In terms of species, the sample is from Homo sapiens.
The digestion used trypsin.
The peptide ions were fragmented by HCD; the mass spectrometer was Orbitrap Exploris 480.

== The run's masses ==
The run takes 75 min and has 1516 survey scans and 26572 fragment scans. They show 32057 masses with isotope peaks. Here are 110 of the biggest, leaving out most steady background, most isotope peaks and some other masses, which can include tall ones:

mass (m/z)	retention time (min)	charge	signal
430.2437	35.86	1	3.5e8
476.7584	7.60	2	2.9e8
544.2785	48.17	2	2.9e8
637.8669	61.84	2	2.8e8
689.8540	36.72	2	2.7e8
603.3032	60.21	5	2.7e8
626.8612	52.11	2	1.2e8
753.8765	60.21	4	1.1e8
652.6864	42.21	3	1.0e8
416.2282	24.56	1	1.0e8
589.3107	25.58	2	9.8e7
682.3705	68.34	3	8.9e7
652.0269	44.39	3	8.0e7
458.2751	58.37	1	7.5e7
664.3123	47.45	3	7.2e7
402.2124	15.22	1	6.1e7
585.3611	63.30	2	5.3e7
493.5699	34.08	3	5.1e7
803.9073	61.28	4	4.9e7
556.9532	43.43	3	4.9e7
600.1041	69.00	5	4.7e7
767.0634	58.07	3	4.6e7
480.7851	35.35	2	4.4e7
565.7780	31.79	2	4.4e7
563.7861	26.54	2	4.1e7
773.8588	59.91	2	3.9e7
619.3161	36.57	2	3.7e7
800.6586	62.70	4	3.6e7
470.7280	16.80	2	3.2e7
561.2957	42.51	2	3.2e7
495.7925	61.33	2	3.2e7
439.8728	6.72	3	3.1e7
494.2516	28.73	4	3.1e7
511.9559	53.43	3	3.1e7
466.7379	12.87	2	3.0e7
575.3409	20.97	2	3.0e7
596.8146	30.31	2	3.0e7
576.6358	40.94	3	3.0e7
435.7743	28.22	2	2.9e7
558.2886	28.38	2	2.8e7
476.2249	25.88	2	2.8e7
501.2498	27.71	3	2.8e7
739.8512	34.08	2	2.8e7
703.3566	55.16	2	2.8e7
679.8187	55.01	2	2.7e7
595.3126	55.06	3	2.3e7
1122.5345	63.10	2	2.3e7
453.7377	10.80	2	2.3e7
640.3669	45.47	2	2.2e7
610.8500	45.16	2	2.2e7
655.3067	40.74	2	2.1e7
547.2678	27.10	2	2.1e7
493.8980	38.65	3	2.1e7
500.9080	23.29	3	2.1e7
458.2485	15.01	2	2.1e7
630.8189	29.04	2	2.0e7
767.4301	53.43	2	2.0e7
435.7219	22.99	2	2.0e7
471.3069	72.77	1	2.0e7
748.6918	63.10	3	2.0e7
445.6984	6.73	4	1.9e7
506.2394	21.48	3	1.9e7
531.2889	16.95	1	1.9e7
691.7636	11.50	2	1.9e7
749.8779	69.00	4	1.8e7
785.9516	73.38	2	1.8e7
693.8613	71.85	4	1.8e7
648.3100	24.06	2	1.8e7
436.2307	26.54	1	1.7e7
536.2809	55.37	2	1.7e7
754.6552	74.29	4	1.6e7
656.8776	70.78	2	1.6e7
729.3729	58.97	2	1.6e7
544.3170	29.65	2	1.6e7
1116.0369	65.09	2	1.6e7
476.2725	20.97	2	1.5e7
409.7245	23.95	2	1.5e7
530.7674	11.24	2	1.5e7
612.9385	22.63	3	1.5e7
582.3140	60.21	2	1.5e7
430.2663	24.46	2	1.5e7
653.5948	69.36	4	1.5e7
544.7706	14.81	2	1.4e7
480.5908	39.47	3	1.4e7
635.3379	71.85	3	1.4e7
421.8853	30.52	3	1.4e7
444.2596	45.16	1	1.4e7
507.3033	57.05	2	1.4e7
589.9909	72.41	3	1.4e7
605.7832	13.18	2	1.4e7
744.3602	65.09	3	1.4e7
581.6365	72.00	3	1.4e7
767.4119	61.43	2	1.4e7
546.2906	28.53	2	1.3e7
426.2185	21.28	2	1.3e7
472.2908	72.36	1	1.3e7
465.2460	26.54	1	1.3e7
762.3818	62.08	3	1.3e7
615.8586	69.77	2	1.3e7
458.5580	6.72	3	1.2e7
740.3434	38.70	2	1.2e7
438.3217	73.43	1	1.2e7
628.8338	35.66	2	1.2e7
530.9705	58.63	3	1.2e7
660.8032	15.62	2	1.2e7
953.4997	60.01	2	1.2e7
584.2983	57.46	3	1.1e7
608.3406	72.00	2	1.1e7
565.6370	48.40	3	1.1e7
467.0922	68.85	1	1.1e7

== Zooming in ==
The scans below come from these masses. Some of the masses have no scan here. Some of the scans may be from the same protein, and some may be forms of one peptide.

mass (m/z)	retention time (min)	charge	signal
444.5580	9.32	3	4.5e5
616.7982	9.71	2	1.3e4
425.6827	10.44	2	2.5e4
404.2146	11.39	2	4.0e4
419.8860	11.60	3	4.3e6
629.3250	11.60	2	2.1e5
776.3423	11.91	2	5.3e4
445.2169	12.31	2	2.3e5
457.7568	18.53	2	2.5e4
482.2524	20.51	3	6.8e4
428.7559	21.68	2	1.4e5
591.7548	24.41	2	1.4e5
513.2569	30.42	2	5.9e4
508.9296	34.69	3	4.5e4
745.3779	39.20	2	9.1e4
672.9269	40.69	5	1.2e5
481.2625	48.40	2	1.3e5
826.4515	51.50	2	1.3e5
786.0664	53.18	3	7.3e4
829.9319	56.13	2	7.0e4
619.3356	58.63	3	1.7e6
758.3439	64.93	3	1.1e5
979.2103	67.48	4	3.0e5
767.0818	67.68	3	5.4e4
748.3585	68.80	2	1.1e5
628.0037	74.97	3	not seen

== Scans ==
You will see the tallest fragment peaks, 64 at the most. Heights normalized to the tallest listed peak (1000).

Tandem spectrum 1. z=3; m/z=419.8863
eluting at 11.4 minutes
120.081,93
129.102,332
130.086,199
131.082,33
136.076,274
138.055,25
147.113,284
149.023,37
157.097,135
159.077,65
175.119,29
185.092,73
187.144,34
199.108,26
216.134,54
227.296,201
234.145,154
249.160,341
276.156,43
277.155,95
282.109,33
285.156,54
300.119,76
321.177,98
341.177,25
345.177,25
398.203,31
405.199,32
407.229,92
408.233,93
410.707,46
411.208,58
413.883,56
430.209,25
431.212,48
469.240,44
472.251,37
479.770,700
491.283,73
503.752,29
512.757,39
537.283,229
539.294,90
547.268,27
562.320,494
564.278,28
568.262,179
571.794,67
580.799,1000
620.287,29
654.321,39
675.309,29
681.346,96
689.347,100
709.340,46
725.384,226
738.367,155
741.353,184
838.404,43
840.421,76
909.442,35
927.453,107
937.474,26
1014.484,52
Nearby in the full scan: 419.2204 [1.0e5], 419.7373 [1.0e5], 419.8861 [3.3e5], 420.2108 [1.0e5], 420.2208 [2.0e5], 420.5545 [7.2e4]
Assigned peaks:
  147.113 y1
  234.145 y2
  321.177 y3
  689.347 y7
  345.177 y7²⁺
  479.770 y9²⁺
  537.283 y10²⁺
  580.799 y11²⁺
  185.092 b2
  300.119 b3
  285.156 b5²⁺
  838.404 b8
  937.474 b9
  469.240 b9²⁺
  512.757 b10²⁺
  129.102 y1-H2O
  130.086 y1-NH3
  216.134 y2-H2O
  571.794 y11-H2O²⁺
  282.109 b3-H2O
  503.752 b10-H2O²⁺
  547.268 b11-H2O²⁺
  157.097 a2
  413.883 precursor-H2O³⁺
  472.251 int. SDLR
Shortlist:
- PSDLRPGDVSSK	90%
Source protein: Caldesmon (CALD1, Q05682)
Apparently also in the isolation window: TGIYEEK/2 at m/z 420.21, with b2 159.077, y2 276.156, y3 405.199, y4 568.262, y5 681.346, y6 738.367

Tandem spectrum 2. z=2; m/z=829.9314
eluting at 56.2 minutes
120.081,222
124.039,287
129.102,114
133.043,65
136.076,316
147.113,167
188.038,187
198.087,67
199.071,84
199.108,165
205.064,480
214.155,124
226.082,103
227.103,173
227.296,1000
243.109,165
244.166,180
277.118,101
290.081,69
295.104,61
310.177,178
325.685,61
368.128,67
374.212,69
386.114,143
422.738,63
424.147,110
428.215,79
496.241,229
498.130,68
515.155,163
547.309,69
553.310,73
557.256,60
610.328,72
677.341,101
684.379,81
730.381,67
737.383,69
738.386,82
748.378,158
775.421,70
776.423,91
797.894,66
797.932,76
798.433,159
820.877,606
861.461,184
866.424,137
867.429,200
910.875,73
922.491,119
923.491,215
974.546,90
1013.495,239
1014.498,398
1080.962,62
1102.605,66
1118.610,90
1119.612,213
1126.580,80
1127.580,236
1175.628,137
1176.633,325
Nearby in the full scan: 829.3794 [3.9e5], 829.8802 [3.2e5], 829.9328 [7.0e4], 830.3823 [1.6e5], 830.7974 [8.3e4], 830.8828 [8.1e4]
Assigned peaks:
  677.341 y7
  748.378 y8
  861.461 y9
  974.546 y10
  1102.605 y11
  199.108 b2
  428.215 b4
  557.256 b5
  684.379 y8-CH4SO
  797.932 precursor-CH4SO²⁺
Shortlist:
- TPTQEQLLAAAM(ox)AAAR	90%
Source protein: Adipocyte enhancer-binding protein 1 (AEBP1, Q8IUX7)
Apparently also in the isolation window: GM(ox)YDGPVFDLTTTPK/2 at m/z 829.39, with y1 147.113, b2 205.064, y2 244.166, b3 368.128, y5 547.309, y7 775.421, y8 922.491, y10 1118.610, y11 1175.628

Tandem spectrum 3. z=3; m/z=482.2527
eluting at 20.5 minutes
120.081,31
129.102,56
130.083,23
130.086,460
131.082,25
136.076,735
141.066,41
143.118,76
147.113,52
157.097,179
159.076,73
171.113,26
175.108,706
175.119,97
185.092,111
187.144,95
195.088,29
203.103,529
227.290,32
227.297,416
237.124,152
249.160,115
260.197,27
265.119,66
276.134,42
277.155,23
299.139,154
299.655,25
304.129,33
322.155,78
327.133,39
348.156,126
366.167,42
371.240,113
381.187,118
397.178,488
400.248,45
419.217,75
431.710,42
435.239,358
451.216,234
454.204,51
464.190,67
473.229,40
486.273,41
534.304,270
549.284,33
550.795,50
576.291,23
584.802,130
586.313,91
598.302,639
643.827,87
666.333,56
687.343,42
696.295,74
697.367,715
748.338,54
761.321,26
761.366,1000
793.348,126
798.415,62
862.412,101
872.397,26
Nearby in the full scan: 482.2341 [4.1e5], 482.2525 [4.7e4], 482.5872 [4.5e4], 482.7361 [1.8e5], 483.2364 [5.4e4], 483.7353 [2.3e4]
Assigned peaks:
  147.113 y1
  260.197 y2
  187.144 y3²⁺
  549.284 y9²⁺
  584.802 y10²⁺
  666.333 y11²⁺
  277.155 b2
  129.102 y1-H2O
  130.086 y1-NH3
  576.291 y10-NH3²⁺
  249.160 a2
  136.076 immonium Y
Shortlist:
- LYASENHQEILK	99%
Source protein: Signal peptide, CUB and EGF-like domain-containing protein 3 (SCUBE3, Q8IX30) (or a close relative)

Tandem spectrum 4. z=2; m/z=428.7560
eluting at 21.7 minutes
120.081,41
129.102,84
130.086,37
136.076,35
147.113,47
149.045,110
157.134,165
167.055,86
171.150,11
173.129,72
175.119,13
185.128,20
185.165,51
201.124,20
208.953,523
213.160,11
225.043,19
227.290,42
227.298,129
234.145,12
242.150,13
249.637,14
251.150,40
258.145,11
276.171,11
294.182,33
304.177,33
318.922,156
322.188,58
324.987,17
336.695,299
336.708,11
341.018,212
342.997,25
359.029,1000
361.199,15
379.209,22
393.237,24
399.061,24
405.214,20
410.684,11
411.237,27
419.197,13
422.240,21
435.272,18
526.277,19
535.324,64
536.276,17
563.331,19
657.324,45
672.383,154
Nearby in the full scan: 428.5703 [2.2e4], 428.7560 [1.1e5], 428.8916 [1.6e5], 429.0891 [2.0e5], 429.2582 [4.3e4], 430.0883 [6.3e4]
Assigned peaks:
  147.113 y1
  294.182 y2
  422.240 y3
  535.324 y4
  672.383 y5
  336.695 y5²⁺
  393.237 y6²⁺
  185.128 b2
  322.188 b3
  435.272 b4
  563.331 b5
  129.102 y1-H2O
  130.086 y1-NH3
  276.171 y2-H2O
  405.214 y3-NH3
  304.177 b3-H2O
  157.134 a2
  379.209 int. HLQ
  526.277 int. HLQF
  120.081 immonium F
Shortlist:
- AIHLQFK	99%
Source protein: CCN family member 3 (CCN3, P48745)

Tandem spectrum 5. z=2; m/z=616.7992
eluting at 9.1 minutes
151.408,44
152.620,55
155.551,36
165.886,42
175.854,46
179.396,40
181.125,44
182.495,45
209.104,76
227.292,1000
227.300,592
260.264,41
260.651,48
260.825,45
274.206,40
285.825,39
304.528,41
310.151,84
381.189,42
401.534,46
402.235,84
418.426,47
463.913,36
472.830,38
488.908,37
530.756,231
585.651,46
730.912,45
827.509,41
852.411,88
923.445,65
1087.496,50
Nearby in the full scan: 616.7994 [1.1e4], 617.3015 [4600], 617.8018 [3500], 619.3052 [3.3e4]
Assigned peaks:
  402.235 y4
  852.411 y8
  923.445 y9
  530.756 y10²⁺
  310.151 b3
  381.189 b4
Shortlist:
- TAHAEGYTPSAK	85%
- none of these	15%
Source protein: Adipocyte enhancer-binding protein 1 (AEBP1, Q8IUX7)

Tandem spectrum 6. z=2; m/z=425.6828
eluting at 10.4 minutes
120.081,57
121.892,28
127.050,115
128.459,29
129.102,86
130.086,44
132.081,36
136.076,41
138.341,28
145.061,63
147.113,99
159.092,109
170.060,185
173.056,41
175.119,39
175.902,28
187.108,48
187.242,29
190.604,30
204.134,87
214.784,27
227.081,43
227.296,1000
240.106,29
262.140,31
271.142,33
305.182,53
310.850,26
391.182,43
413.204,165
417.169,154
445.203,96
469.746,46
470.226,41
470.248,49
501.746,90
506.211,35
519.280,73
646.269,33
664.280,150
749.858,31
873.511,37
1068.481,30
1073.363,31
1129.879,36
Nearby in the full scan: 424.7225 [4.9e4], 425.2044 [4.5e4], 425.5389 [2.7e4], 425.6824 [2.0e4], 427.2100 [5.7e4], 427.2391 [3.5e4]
Assigned peaks:
  147.113 y1
  262.140 y2
  391.182 y3
  506.211 y4
  664.280 y6
  129.102 y1-H2O
  130.086 y1-NH3
  646.269 y6-H2O
  417.169 precursor-NH3²⁺
  159.092 immonium W
Shortlist:
- WGTDEDK	99%
Source protein: Annexin A3 (ANXA3, P12429)

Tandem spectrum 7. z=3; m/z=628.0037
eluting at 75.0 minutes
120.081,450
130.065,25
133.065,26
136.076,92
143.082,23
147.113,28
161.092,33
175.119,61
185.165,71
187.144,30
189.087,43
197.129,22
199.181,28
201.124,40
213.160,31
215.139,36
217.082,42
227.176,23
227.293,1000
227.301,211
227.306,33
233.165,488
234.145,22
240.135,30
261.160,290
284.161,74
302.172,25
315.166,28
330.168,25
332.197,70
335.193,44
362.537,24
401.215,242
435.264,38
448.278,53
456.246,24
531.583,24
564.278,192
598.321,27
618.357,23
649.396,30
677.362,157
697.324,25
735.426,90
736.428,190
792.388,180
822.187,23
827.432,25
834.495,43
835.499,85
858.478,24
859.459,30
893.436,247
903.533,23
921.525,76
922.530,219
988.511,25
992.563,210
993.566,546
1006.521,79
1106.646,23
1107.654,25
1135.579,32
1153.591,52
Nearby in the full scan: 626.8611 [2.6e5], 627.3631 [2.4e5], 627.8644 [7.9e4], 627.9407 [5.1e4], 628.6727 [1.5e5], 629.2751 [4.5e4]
Assigned peaks:
  175.119 y1
  401.215 y3
  564.278 y4
  677.362 y5
  792.388 y6
  893.436 y7
  1006.521 y8
  1153.591 y9
  189.087 b2
  302.172 b3
  988.511 y8-H2O
  1135.579 y9-H2O
  284.161 b3-H2O
  598.321 b6-H2O
  858.478 b8-H2O
  859.459 b8-NH3
  161.092 a2
  315.166 int. INS
  330.168 int. LTD
  120.081 immonium F
  136.076 immonium Y
Shortlist:
- STLINSLFLTDLYPER	99%
Source protein: Septin-2 (SEPTIN2, Q15019)
Apparently also in the isolation window: FLASVSTVLTSK/2 at m/z 626.86, with y1 147.113, y2 234.145, b2 261.160, b3 332.197, y3 335.193, y4 448.278, y7 735.426, y8 834.495, y9 921.525, y10 992.563

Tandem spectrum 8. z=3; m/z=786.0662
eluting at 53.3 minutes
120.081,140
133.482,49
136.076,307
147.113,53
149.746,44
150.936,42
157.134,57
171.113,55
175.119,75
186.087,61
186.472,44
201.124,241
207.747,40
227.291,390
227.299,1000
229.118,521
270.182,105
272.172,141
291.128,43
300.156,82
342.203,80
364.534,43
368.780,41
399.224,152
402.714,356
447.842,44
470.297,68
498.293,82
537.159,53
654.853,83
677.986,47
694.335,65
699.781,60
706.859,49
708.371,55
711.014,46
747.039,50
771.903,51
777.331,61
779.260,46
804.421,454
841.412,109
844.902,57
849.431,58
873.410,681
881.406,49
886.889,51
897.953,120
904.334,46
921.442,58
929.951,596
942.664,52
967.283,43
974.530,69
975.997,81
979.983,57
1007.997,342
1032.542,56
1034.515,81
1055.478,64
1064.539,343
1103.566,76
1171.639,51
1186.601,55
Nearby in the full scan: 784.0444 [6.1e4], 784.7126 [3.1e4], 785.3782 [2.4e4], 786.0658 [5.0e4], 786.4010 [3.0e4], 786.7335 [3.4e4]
Assigned peaks:
  175.119 y1
  804.421 y8
  402.714 y8²⁺
  974.530 y10
  1103.566 y11
  694.335 y13²⁺
  844.902 y16²⁺
  873.410 y17²⁺
  929.951 y18²⁺
  1007.997 y20²⁺
  1064.539 y21²⁺
  229.118 b2
  342.203 b3
  399.224 b4
  498.293 b5
  1186.601 y12-CH4SO
  841.412 y17-CH4SO²⁺
  897.953 y18-CH4SO²⁺
  921.442 y18-NH3²⁺
  975.997 y20-CH4SO²⁺
  1032.542 y21-CH4SO²⁺
  201.124 a2
  470.297 a5
  171.113 int. LG
  270.182 int. LGV
  300.156 int. ELG
Shortlist:
- VELGVIGDSVHM(ox)EGLPGSSTSIR	99%
Source protein: Synemin (SYNM, O15061)

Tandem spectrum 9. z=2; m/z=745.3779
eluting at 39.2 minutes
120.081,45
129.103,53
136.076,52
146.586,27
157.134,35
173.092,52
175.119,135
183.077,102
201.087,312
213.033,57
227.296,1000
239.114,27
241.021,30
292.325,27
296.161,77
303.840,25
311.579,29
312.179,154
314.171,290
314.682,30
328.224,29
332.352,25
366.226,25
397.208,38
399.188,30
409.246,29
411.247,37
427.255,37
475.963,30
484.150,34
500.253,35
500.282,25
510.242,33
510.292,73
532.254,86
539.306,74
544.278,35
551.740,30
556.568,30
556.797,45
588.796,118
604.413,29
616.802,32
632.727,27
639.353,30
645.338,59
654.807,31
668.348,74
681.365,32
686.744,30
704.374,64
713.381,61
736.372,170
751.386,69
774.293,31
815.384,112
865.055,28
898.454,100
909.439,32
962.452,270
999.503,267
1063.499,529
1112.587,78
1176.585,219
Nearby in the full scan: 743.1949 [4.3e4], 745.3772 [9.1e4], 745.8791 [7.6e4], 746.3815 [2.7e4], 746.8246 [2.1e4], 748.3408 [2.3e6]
Assigned peaks:
  175.119 y1
  312.179 y2
  411.247 y3
  539.306 y4
  668.348 y5
  815.384 y6
  962.452 y7
  1063.499 y8
  532.254 y8²⁺
  1176.585 y9
  588.796 y9²⁺
  645.338 y10²⁺
  201.087 b2
  314.171 b3
  427.255 b4
  751.386 y6-CH4SO
  399.188 y6-H2O²⁺
  898.454 y7-CH4SO
  999.503 y8-CH4SO
  500.253 y8-CH4SO²⁺
  1112.587 y9-CH4SO
  556.797 y9-CH4SO²⁺
  183.077 b2-H2O
  296.161 b3-H2O
  409.246 b4-H2O
  510.292 b5-H2O
  173.092 a2
  713.381 precursor-CH4SO²⁺
  736.372 precursor-H2O²⁺
  328.224 int. LLT
  120.081 immonium F
Shortlist:
- EALLTFM(ox)EQVHR	99%
Source protein: Adipocyte enhancer-binding protein 1 (AEBP1, Q8IUX7)

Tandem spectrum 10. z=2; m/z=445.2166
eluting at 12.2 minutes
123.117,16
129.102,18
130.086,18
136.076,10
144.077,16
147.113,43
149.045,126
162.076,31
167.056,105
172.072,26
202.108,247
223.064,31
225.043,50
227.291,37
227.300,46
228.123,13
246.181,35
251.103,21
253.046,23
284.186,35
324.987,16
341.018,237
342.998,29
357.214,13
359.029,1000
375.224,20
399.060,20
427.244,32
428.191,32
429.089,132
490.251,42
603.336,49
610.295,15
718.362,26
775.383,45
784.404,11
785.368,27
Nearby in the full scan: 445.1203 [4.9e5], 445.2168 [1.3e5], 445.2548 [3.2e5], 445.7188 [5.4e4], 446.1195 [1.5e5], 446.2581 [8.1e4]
Assigned peaks:
  147.113 y1
  246.181 y2
  375.224 y3
  490.251 y4
  603.336 y5
  718.362 y6
  775.383 y7
  172.072 b2
  129.102 y1-H2O
  130.086 y1-NH3
  357.214 y3-H2O
  144.077 a2
Shortlist:
- NGDLDEVK	90%
Source protein: Myotrophin (MTPN, P58546)

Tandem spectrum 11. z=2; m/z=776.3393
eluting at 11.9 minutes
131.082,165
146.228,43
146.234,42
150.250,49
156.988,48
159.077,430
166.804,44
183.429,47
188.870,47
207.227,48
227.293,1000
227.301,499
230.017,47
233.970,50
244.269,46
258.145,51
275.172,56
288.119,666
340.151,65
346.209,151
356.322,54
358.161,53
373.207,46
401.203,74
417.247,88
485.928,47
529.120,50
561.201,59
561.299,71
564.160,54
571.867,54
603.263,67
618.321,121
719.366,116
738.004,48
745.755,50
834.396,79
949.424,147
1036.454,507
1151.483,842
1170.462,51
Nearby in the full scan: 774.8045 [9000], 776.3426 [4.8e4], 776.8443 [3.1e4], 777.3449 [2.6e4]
Assigned peaks:
  275.172 y2
  346.209 y3
  417.247 y4
  561.299 y6
  618.321 y7
  719.366 y8
  834.396 y9
  949.424 y10
  1036.454 y11
  1151.483 y12
  159.077 b2
  288.119 b3
  401.203 b4
  603.263 b6
  258.145 y2-NH3
  131.082 a2
  373.207 a4
  340.151 int. EID-H2O
  358.161 int. EID
Shortlist:
- SAEIDSDDTGGSAAQK	99%
Source protein: Kinesin-1 heavy chain (KIF5B, P33176)

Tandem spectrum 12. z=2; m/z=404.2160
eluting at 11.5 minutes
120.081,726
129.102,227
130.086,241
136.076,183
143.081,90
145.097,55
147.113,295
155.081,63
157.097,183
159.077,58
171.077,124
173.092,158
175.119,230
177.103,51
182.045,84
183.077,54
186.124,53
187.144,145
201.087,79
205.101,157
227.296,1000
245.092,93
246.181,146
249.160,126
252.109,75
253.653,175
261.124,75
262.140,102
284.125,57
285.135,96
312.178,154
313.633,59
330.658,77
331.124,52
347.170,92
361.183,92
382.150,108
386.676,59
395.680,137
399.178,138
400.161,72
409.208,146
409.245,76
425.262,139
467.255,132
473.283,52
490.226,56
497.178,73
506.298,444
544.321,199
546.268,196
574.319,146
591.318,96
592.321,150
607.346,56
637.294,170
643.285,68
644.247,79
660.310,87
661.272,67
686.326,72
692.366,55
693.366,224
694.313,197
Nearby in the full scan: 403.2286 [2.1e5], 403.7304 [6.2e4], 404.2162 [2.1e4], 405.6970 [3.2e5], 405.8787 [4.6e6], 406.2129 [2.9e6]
Assigned peaks:
  147.113 y1
  246.181 y2
  409.245 y3
  506.298 y4
  253.653 y4²⁺
  607.346 y5
  201.087 b2
  129.102 y1-H2O
  130.086 y1-NH3
  183.077 b2-H2O
  284.125 b3-H2O
  173.092 a2
  136.076 immonium Y
Shortlist:
- EATPYVK	99%
Source protein: Beta-1-syntrophin (SNTB1, Q13884)

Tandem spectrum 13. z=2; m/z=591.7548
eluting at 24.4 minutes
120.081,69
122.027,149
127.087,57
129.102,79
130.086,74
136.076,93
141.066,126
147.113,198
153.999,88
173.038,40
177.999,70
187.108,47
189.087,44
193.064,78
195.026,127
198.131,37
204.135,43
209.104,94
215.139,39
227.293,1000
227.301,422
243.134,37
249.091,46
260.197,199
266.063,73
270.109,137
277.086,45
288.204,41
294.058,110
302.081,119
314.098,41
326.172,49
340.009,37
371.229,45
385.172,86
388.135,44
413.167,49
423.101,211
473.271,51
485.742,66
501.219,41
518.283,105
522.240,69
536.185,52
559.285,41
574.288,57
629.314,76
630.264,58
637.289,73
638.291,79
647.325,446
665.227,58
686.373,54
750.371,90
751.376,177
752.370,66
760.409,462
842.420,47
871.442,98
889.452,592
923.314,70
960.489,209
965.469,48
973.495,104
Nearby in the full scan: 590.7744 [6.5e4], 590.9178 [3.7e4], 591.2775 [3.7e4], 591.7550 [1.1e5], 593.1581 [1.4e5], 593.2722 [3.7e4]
Assigned peaks:
  147.113 y1
  260.197 y2
  518.283 y4
  647.325 y5
  760.409 y6
  889.452 y7
  960.489 y8
  294.058 b2
  423.101 b3
  536.185 b4
  665.227 b5
  923.314 b7
  129.102 y1-H2O
  130.086 y1-NH3
  371.229 y3-H2O
  629.314 y5-H2O
  871.442 y7-H2O
  195.026 a1
  266.063 a2
  215.139 int. EL-CO
  243.134 int. EL
  388.135 int. EEE
  501.219 int. ELEE
Shortlist:
- C(cys)AELEEELK	90%
Source protein: Tropomyosin alpha-1 chain (TPM1, P09493)

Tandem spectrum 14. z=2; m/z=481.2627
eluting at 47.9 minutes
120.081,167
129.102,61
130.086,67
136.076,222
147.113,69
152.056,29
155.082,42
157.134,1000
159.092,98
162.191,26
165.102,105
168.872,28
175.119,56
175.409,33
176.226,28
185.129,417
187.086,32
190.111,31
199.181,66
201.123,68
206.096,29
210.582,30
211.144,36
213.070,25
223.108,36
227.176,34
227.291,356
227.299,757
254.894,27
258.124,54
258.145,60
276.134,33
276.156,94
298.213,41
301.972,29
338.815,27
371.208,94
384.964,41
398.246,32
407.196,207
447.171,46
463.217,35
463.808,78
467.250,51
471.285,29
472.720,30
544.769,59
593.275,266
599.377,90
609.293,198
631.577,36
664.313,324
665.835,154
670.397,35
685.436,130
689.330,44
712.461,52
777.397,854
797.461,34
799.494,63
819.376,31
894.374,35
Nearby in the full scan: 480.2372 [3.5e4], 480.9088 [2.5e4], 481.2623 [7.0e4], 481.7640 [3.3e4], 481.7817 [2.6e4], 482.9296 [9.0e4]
Assigned peaks:
  147.113 y1
  276.156 y2
  407.196 y3
  593.275 y4
  664.313 y5
  777.397 y6
  185.129 b2
  298.213 b3
  129.102 y1-H2O
  130.086 y1-NH3
  258.145 y2-H2O
  157.134 a2
  199.181 int. II-CO
  227.176 int. II
  258.124 int. AW
  371.208 int. IAW
  447.171 int. WME
  159.092 immonium W
Shortlist:
- AIIAWMEK	99%
Source protein: Adipocyte enhancer-binding protein 1 (AEBP1, Q8IUX7)

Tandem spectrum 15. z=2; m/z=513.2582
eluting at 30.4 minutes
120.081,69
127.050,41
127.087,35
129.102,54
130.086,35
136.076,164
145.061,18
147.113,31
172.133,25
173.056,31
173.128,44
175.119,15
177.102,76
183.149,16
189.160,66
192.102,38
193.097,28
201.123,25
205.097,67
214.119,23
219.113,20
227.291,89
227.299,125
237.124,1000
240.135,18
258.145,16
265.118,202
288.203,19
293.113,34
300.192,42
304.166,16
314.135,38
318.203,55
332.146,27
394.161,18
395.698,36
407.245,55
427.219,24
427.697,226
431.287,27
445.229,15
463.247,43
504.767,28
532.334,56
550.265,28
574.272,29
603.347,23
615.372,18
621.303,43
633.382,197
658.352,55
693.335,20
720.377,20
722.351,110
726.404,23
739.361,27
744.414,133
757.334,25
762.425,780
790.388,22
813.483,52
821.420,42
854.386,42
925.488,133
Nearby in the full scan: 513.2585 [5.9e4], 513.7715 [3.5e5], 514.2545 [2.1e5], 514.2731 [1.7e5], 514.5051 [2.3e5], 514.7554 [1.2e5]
Assigned peaks:
  175.119 y1
  288.203 y2
  550.265 y4
  621.303 y5
  722.351 y6
  821.420 y7
  205.097 b2
  304.166 b3
  658.352 y6-CH4SO
  177.102 a2
  120.081 immonium F
Shortlist:
- GFVTADM(ox)IR	90%
Source protein: NADH-cytochrome b5 reductase 1 (CYB5R1, Q9UHQ9)

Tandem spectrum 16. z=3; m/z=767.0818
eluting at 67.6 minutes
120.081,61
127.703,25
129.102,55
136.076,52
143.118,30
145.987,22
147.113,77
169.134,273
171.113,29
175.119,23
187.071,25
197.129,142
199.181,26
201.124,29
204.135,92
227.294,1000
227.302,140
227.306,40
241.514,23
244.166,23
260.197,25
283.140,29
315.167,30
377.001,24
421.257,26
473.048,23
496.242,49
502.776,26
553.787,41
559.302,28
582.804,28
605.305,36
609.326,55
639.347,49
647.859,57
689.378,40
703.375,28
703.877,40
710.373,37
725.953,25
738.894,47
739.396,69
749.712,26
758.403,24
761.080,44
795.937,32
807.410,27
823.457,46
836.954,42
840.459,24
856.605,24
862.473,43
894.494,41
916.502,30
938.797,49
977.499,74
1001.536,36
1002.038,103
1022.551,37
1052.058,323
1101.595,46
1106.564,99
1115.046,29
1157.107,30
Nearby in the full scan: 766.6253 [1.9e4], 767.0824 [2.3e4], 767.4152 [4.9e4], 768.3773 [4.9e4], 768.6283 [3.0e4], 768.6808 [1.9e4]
Assigned peaks:
  147.113 y1
  204.135 y2
  496.242 y4
  609.326 y5
  710.373 y6
  823.457 y7
  894.494 y8
  1022.551 y9
  1001.536 y18²⁺
  1052.058 y19²⁺
  1101.595 y20²⁺
  197.129 b2
  582.804 b11²⁺
  639.347 b12²⁺
  703.375 b13²⁺
  738.894 b14²⁺
  129.102 y1-H2O
  315.167 y3-H2O
  502.776 y9-H2O²⁺
  836.954 b16-H2O²⁺
  169.134 a2
  761.080 precursor-H2O³⁺
  136.076 immonium Y
  703.877 b13²⁺+i
  739.396 b14²⁺+i
Shortlist:
- PVTGNLRPEEALQALTIYEGK	99%
Source protein: Cytoplasmic dynein 1 heavy chain 1 (DYNC1H1, Q14204)

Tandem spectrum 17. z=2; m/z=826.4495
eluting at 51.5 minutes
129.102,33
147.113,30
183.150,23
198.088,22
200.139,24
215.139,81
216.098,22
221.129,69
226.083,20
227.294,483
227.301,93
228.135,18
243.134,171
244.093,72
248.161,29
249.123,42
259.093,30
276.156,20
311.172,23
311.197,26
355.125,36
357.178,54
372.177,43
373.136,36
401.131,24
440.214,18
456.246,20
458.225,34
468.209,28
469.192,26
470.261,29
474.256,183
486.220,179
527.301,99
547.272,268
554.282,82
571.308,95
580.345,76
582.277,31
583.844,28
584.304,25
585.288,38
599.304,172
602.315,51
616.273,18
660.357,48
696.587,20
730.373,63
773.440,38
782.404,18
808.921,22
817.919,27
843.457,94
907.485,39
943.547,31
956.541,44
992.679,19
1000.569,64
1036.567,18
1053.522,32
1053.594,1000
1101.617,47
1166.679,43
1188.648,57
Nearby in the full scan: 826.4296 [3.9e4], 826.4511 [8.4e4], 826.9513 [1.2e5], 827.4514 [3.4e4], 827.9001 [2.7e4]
Assigned peaks:
  147.113 y1
  276.156 y2
  474.256 y4
  602.315 y5
  730.373 y6
  843.457 y7
  956.541 y8
  1053.594 y9
  527.301 y9²⁺
  1166.679 y10
  583.844 y10²⁺
  243.134 b2
  372.177 b3
  486.220 b4
  599.304 b5
  129.102 y1-H2O
  456.246 y4-H2O
  584.304 y5-H2O
  585.288 y5-NH3
  470.261 y8-NH3²⁺
  1036.567 y9-NH3
  468.209 b4-H2O
  469.192 b4-NH3
  582.277 b5-NH3
  215.139 a2
  458.225 a4
  571.308 a5
  200.139 int. NL-CO
  216.098 int. EN-CO
  226.083 int. EN-H2O
  228.135 int. NL
  244.093 int. EN
  259.093 int. EE
  355.125 int. EEN-H2O
  357.178 int. ENL
  373.136 int. EEN
  580.345 int. PILQQ
Shortlist:
- LEENLPILQQPTEK	99%
Source protein: Perilipin-3 (PLIN3, O60664)
Apparently also in the isolation window: TFNTSTGGLLLPSDTK/2 at m/z 826.43, with y2 248.161, b2 249.123, y5 547.272, y6 660.357, y7 773.440, y9 943.547, y10 1000.569, y11 1101.617, y12 1188.648

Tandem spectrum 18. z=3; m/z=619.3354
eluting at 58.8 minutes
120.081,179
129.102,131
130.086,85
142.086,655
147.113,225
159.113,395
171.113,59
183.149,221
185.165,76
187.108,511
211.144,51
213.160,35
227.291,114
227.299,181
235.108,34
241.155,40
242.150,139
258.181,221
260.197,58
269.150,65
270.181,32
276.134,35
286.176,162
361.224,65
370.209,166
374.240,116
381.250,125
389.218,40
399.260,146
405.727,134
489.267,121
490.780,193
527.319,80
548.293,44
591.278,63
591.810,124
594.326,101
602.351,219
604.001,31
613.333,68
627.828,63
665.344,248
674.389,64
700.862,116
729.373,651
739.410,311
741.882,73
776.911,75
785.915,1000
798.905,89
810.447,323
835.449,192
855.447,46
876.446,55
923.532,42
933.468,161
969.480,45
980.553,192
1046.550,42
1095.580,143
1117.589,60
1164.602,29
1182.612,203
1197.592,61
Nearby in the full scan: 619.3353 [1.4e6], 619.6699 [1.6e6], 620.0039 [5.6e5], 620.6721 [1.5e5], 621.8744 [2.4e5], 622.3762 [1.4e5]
Assigned peaks:
  147.113 y1
  260.197 y2
  739.410 y7
  370.209 y7²⁺
  810.447 y8
  405.727 y8²⁺
  923.532 y9
  933.468 b7
  1046.550 b8
  1117.589 b9
  798.905 b14²⁺
  855.447 b15²⁺
  129.102 y1-H2O
  130.086 y1-NH3
  613.333 precursor-H2O³⁺
  120.081 immonium F
Shortlist:
- IHVC(cam)LYFIAPTGHSLK	90%
Source protein: Septin-6 (SEPTIN6, Q14141)

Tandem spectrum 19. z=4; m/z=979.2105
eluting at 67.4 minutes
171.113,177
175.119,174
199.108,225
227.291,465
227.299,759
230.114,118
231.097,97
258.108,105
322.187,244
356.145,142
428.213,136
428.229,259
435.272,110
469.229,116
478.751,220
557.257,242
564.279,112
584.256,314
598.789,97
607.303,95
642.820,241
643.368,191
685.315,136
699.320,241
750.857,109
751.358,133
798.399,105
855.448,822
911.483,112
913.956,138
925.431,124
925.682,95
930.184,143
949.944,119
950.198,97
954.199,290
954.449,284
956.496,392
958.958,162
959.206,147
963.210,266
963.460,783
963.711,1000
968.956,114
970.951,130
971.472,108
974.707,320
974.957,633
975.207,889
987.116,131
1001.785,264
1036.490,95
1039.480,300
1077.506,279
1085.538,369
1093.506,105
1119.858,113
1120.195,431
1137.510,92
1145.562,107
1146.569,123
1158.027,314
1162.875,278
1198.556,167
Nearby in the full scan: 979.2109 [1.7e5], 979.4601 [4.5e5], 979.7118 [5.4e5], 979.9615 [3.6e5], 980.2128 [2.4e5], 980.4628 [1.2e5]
Relative to scan 2, this peptide measures about 2254.96 Da heavier. Shared peaks include scan 2's b2, b4 and b5.
Assigned peaks:
  175.119 y1
  322.187 y2
  435.272 y3
  643.368 y5
  855.448 y7
  428.229 y7²⁺
  956.496 y8
  478.751 y8²⁺
  1085.538 y9
  607.303 y10²⁺
  642.820 y11²⁺
  750.857 y13²⁺
  1001.785 y28³⁺
  1039.480 y29³⁺
  1119.858 y31³⁺
  1162.875 y32³⁺
  199.108 b2
  428.213 b4
  557.257 b5
  685.315 b6
  798.399 b7
  911.483 b8
  913.956 b18²⁺
  971.472 b19²⁺
  1093.506 b21²⁺
  1158.027 b22²⁺
  598.789 y10-NH3²⁺
  1198.556 b23-H2O²⁺
  171.113 a2
  963.210 precursor-CH4SO⁴⁺
  974.707 precursor-H2O⁴⁺
  974.957 precursor-NH3⁴⁺
  230.114 int. TQ
  231.097 int. ET
  258.108 int. QE
  751.358 y13²⁺+i
  963.460 precursor-CH4SO⁴⁺+i
  963.711 precursor-CH4SO⁴⁺+2i
  975.207 precursor-NH3⁴⁺+i
  1120.195 y31³⁺+i
Shortlist:
- TPTQEQLLAAAM(ox)AAARGEDEDEVSEAQETPDHAIFR	99%
Source protein: Adipocyte enhancer-binding protein 1 (AEBP1, Q8IUX7)

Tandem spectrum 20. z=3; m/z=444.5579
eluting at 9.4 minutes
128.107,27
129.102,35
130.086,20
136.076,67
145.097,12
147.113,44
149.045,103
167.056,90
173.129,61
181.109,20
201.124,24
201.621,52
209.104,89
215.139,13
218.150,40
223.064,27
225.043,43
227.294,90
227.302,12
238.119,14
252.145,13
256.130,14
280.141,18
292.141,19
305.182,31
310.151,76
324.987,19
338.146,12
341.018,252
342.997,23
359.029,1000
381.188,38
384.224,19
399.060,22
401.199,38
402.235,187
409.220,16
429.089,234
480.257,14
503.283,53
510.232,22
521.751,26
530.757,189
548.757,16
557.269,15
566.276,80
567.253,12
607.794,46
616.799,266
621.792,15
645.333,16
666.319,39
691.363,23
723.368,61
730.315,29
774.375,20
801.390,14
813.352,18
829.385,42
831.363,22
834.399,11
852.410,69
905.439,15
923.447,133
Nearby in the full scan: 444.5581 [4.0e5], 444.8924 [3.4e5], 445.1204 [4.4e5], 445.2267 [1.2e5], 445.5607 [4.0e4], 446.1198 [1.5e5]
Compared with scan 5, the neutral mass is about 99.07 Da heavier. Shared peaks include that scan's y4, y8, y9 and y10²⁺. Shifted by that mass: that scan's b3 to 409.220 (b4 here), b4 to 480.257 (b5 here).
Assigned peaks:
  147.113 y1
  218.150 y2
  305.182 y3
  402.235 y4
  201.621 y4²⁺
  503.283 y5
  252.145 y5²⁺
  723.368 y7
  852.410 y8
  923.447 y9
  530.757 y10²⁺
  566.276 y11²⁺
  616.799 y12²⁺
  201.124 b2
  409.220 b4
  480.257 b5
  666.319 b7
  829.385 b8
  129.102 y1-H2O
  130.086 y1-NH3
  384.224 y4-H2O
  834.399 y8-H2O
  905.439 y9-H2O
  521.751 y10-H2O²⁺
  557.269 y11-H2O²⁺
  607.794 y12-H2O²⁺
  548.757 b11-H2O²⁺
  173.129 a2
  801.390 a8
  238.119 int. PSA-H2O
  256.130 int. PSA
  280.141 int. AHA
  292.141 int. TAH-H2O
  310.151 int. TAH
  338.146 int. HAE
  381.188 int. TAHA
  136.076 immonium Y
Shortlist:
- VTAHAEGYTPSAK	99%
Source protein: Adipocyte enhancer-binding protein 1 (AEBP1, Q8IUX7)

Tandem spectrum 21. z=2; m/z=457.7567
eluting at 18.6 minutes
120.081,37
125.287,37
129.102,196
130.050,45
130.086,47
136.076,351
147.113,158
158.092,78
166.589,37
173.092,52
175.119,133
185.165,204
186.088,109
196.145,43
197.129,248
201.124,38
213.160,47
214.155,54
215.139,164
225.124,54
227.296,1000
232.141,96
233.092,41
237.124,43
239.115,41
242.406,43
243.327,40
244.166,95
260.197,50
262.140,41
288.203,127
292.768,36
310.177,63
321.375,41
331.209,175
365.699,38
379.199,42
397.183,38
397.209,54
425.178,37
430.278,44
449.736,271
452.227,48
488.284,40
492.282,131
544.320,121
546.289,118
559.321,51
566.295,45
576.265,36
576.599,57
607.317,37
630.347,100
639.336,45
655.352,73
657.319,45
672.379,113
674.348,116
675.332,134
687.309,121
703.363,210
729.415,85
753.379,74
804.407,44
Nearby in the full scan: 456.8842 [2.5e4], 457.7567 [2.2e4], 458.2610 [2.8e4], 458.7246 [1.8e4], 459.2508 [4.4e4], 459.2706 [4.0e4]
Assigned peaks:
  175.119 y1
  232.141 y2
  331.209 y3
  430.278 y4
  544.320 y5
  672.379 y6
  158.092 y1-NH3
  655.352 y6-NH3
  225.124 b2-H2O
  566.295 b5-H2O
  215.139 a2
Shortlist:
- ELQNVVGR	99%
Source protein: FYVE and coiled-coil domain-containing protein 1 (FYCO1, Q9BQS8)

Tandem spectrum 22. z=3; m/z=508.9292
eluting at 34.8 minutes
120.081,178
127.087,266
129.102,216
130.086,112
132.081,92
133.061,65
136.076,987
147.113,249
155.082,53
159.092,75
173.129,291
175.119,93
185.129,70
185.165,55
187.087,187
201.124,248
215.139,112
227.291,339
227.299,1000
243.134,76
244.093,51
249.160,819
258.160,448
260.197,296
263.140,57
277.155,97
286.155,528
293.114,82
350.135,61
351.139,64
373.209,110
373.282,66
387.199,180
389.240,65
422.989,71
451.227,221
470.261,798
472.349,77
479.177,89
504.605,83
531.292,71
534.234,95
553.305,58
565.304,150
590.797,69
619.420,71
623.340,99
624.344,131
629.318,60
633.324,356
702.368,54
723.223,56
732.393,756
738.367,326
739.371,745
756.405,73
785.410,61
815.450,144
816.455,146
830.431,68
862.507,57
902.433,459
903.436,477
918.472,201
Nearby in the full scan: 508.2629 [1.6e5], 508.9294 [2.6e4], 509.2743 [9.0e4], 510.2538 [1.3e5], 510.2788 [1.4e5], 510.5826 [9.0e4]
Assigned peaks:
  147.113 y1
  260.197 y2
  373.282 y3
  472.349 y4
  619.420 y5
  862.507 y7
  258.160 b2
  387.199 b3
  534.234 b4
  129.102 y1-H2O
  130.086 y1-NH3
  120.081 immonium F
Shortlist:
- RTEM(ox)ENEFVLIK	90%
Source protein: Keratin, type II cytoskeletal 8 (KRT8, P05787) (or a close relative)
Apparently also in the isolation window: VWVYPPEK/2 at m/z 509.27, with b2 286.155, y3 373.209, y4 470.261, y5 633.324, y6 732.393, y7 918.472

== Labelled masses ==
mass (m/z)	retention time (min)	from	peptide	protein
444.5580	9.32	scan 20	VTAHAEGYTPSAK	AEBP1
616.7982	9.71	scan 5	TAHAEGYTPSAK	AEBP1
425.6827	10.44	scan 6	WGTDEDK	ANXA3
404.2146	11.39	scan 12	EATPYVK	SNTB1
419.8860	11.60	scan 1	PSDLRPGDVSSK	CALD1
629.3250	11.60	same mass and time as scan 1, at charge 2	PSDLRPGDVSSK	CALD1
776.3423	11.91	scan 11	SAEIDSDDTGGSAAQK	KIF5B
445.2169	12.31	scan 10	NGDLDEVK	MTPN
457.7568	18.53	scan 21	ELQNVVGR	FYCO1
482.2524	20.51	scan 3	LYASENHQEILK	SCUBE3 (or a close relative)
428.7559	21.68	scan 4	AIHLQFK	CCN3
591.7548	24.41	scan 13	C(cys)AELEEELK	TPM1
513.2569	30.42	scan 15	GFVTADM(ox)IR	CYB5R1
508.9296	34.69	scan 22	RTEM(ox)ENEFVLIK	KRT8 (or a close relative)
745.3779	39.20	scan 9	EALLTFM(ox)EQVHR	AEBP1
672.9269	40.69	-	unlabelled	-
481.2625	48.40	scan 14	AIIAWMEK	AEBP1
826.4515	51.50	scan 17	LEENLPILQQPTEK	PLIN3
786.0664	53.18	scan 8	VELGVIGDSVHM(ox)EGLPGSSTSIR	SYNM
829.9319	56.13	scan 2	TPTQEQLLAAAM(ox)AAAR	AEBP1
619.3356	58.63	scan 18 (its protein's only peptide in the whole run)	IHVC(cam)LYFIAPTGHSLK	SEPTIN6 (rests on one peptide)
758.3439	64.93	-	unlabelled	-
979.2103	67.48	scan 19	TPTQEQLLAAAM(ox)AAARGEDEDEVSEAQETPDHAIFR	AEBP1
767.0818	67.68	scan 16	PVTGNLRPEEALQALTIYEGK	DYNC1H1
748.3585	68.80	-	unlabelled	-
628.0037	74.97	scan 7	STLINSLFLTDLYPER	SEPTIN2

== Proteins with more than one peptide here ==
- Scans 2, 5, 9, 14, 19 and 20: 6 peptides of Adipocyte enhancer-binding protein 1 (AEBP1, Q8IUX7). These scans cover residues 746-753, 778-813, 895-906 and 953-965 of its 1158 residues.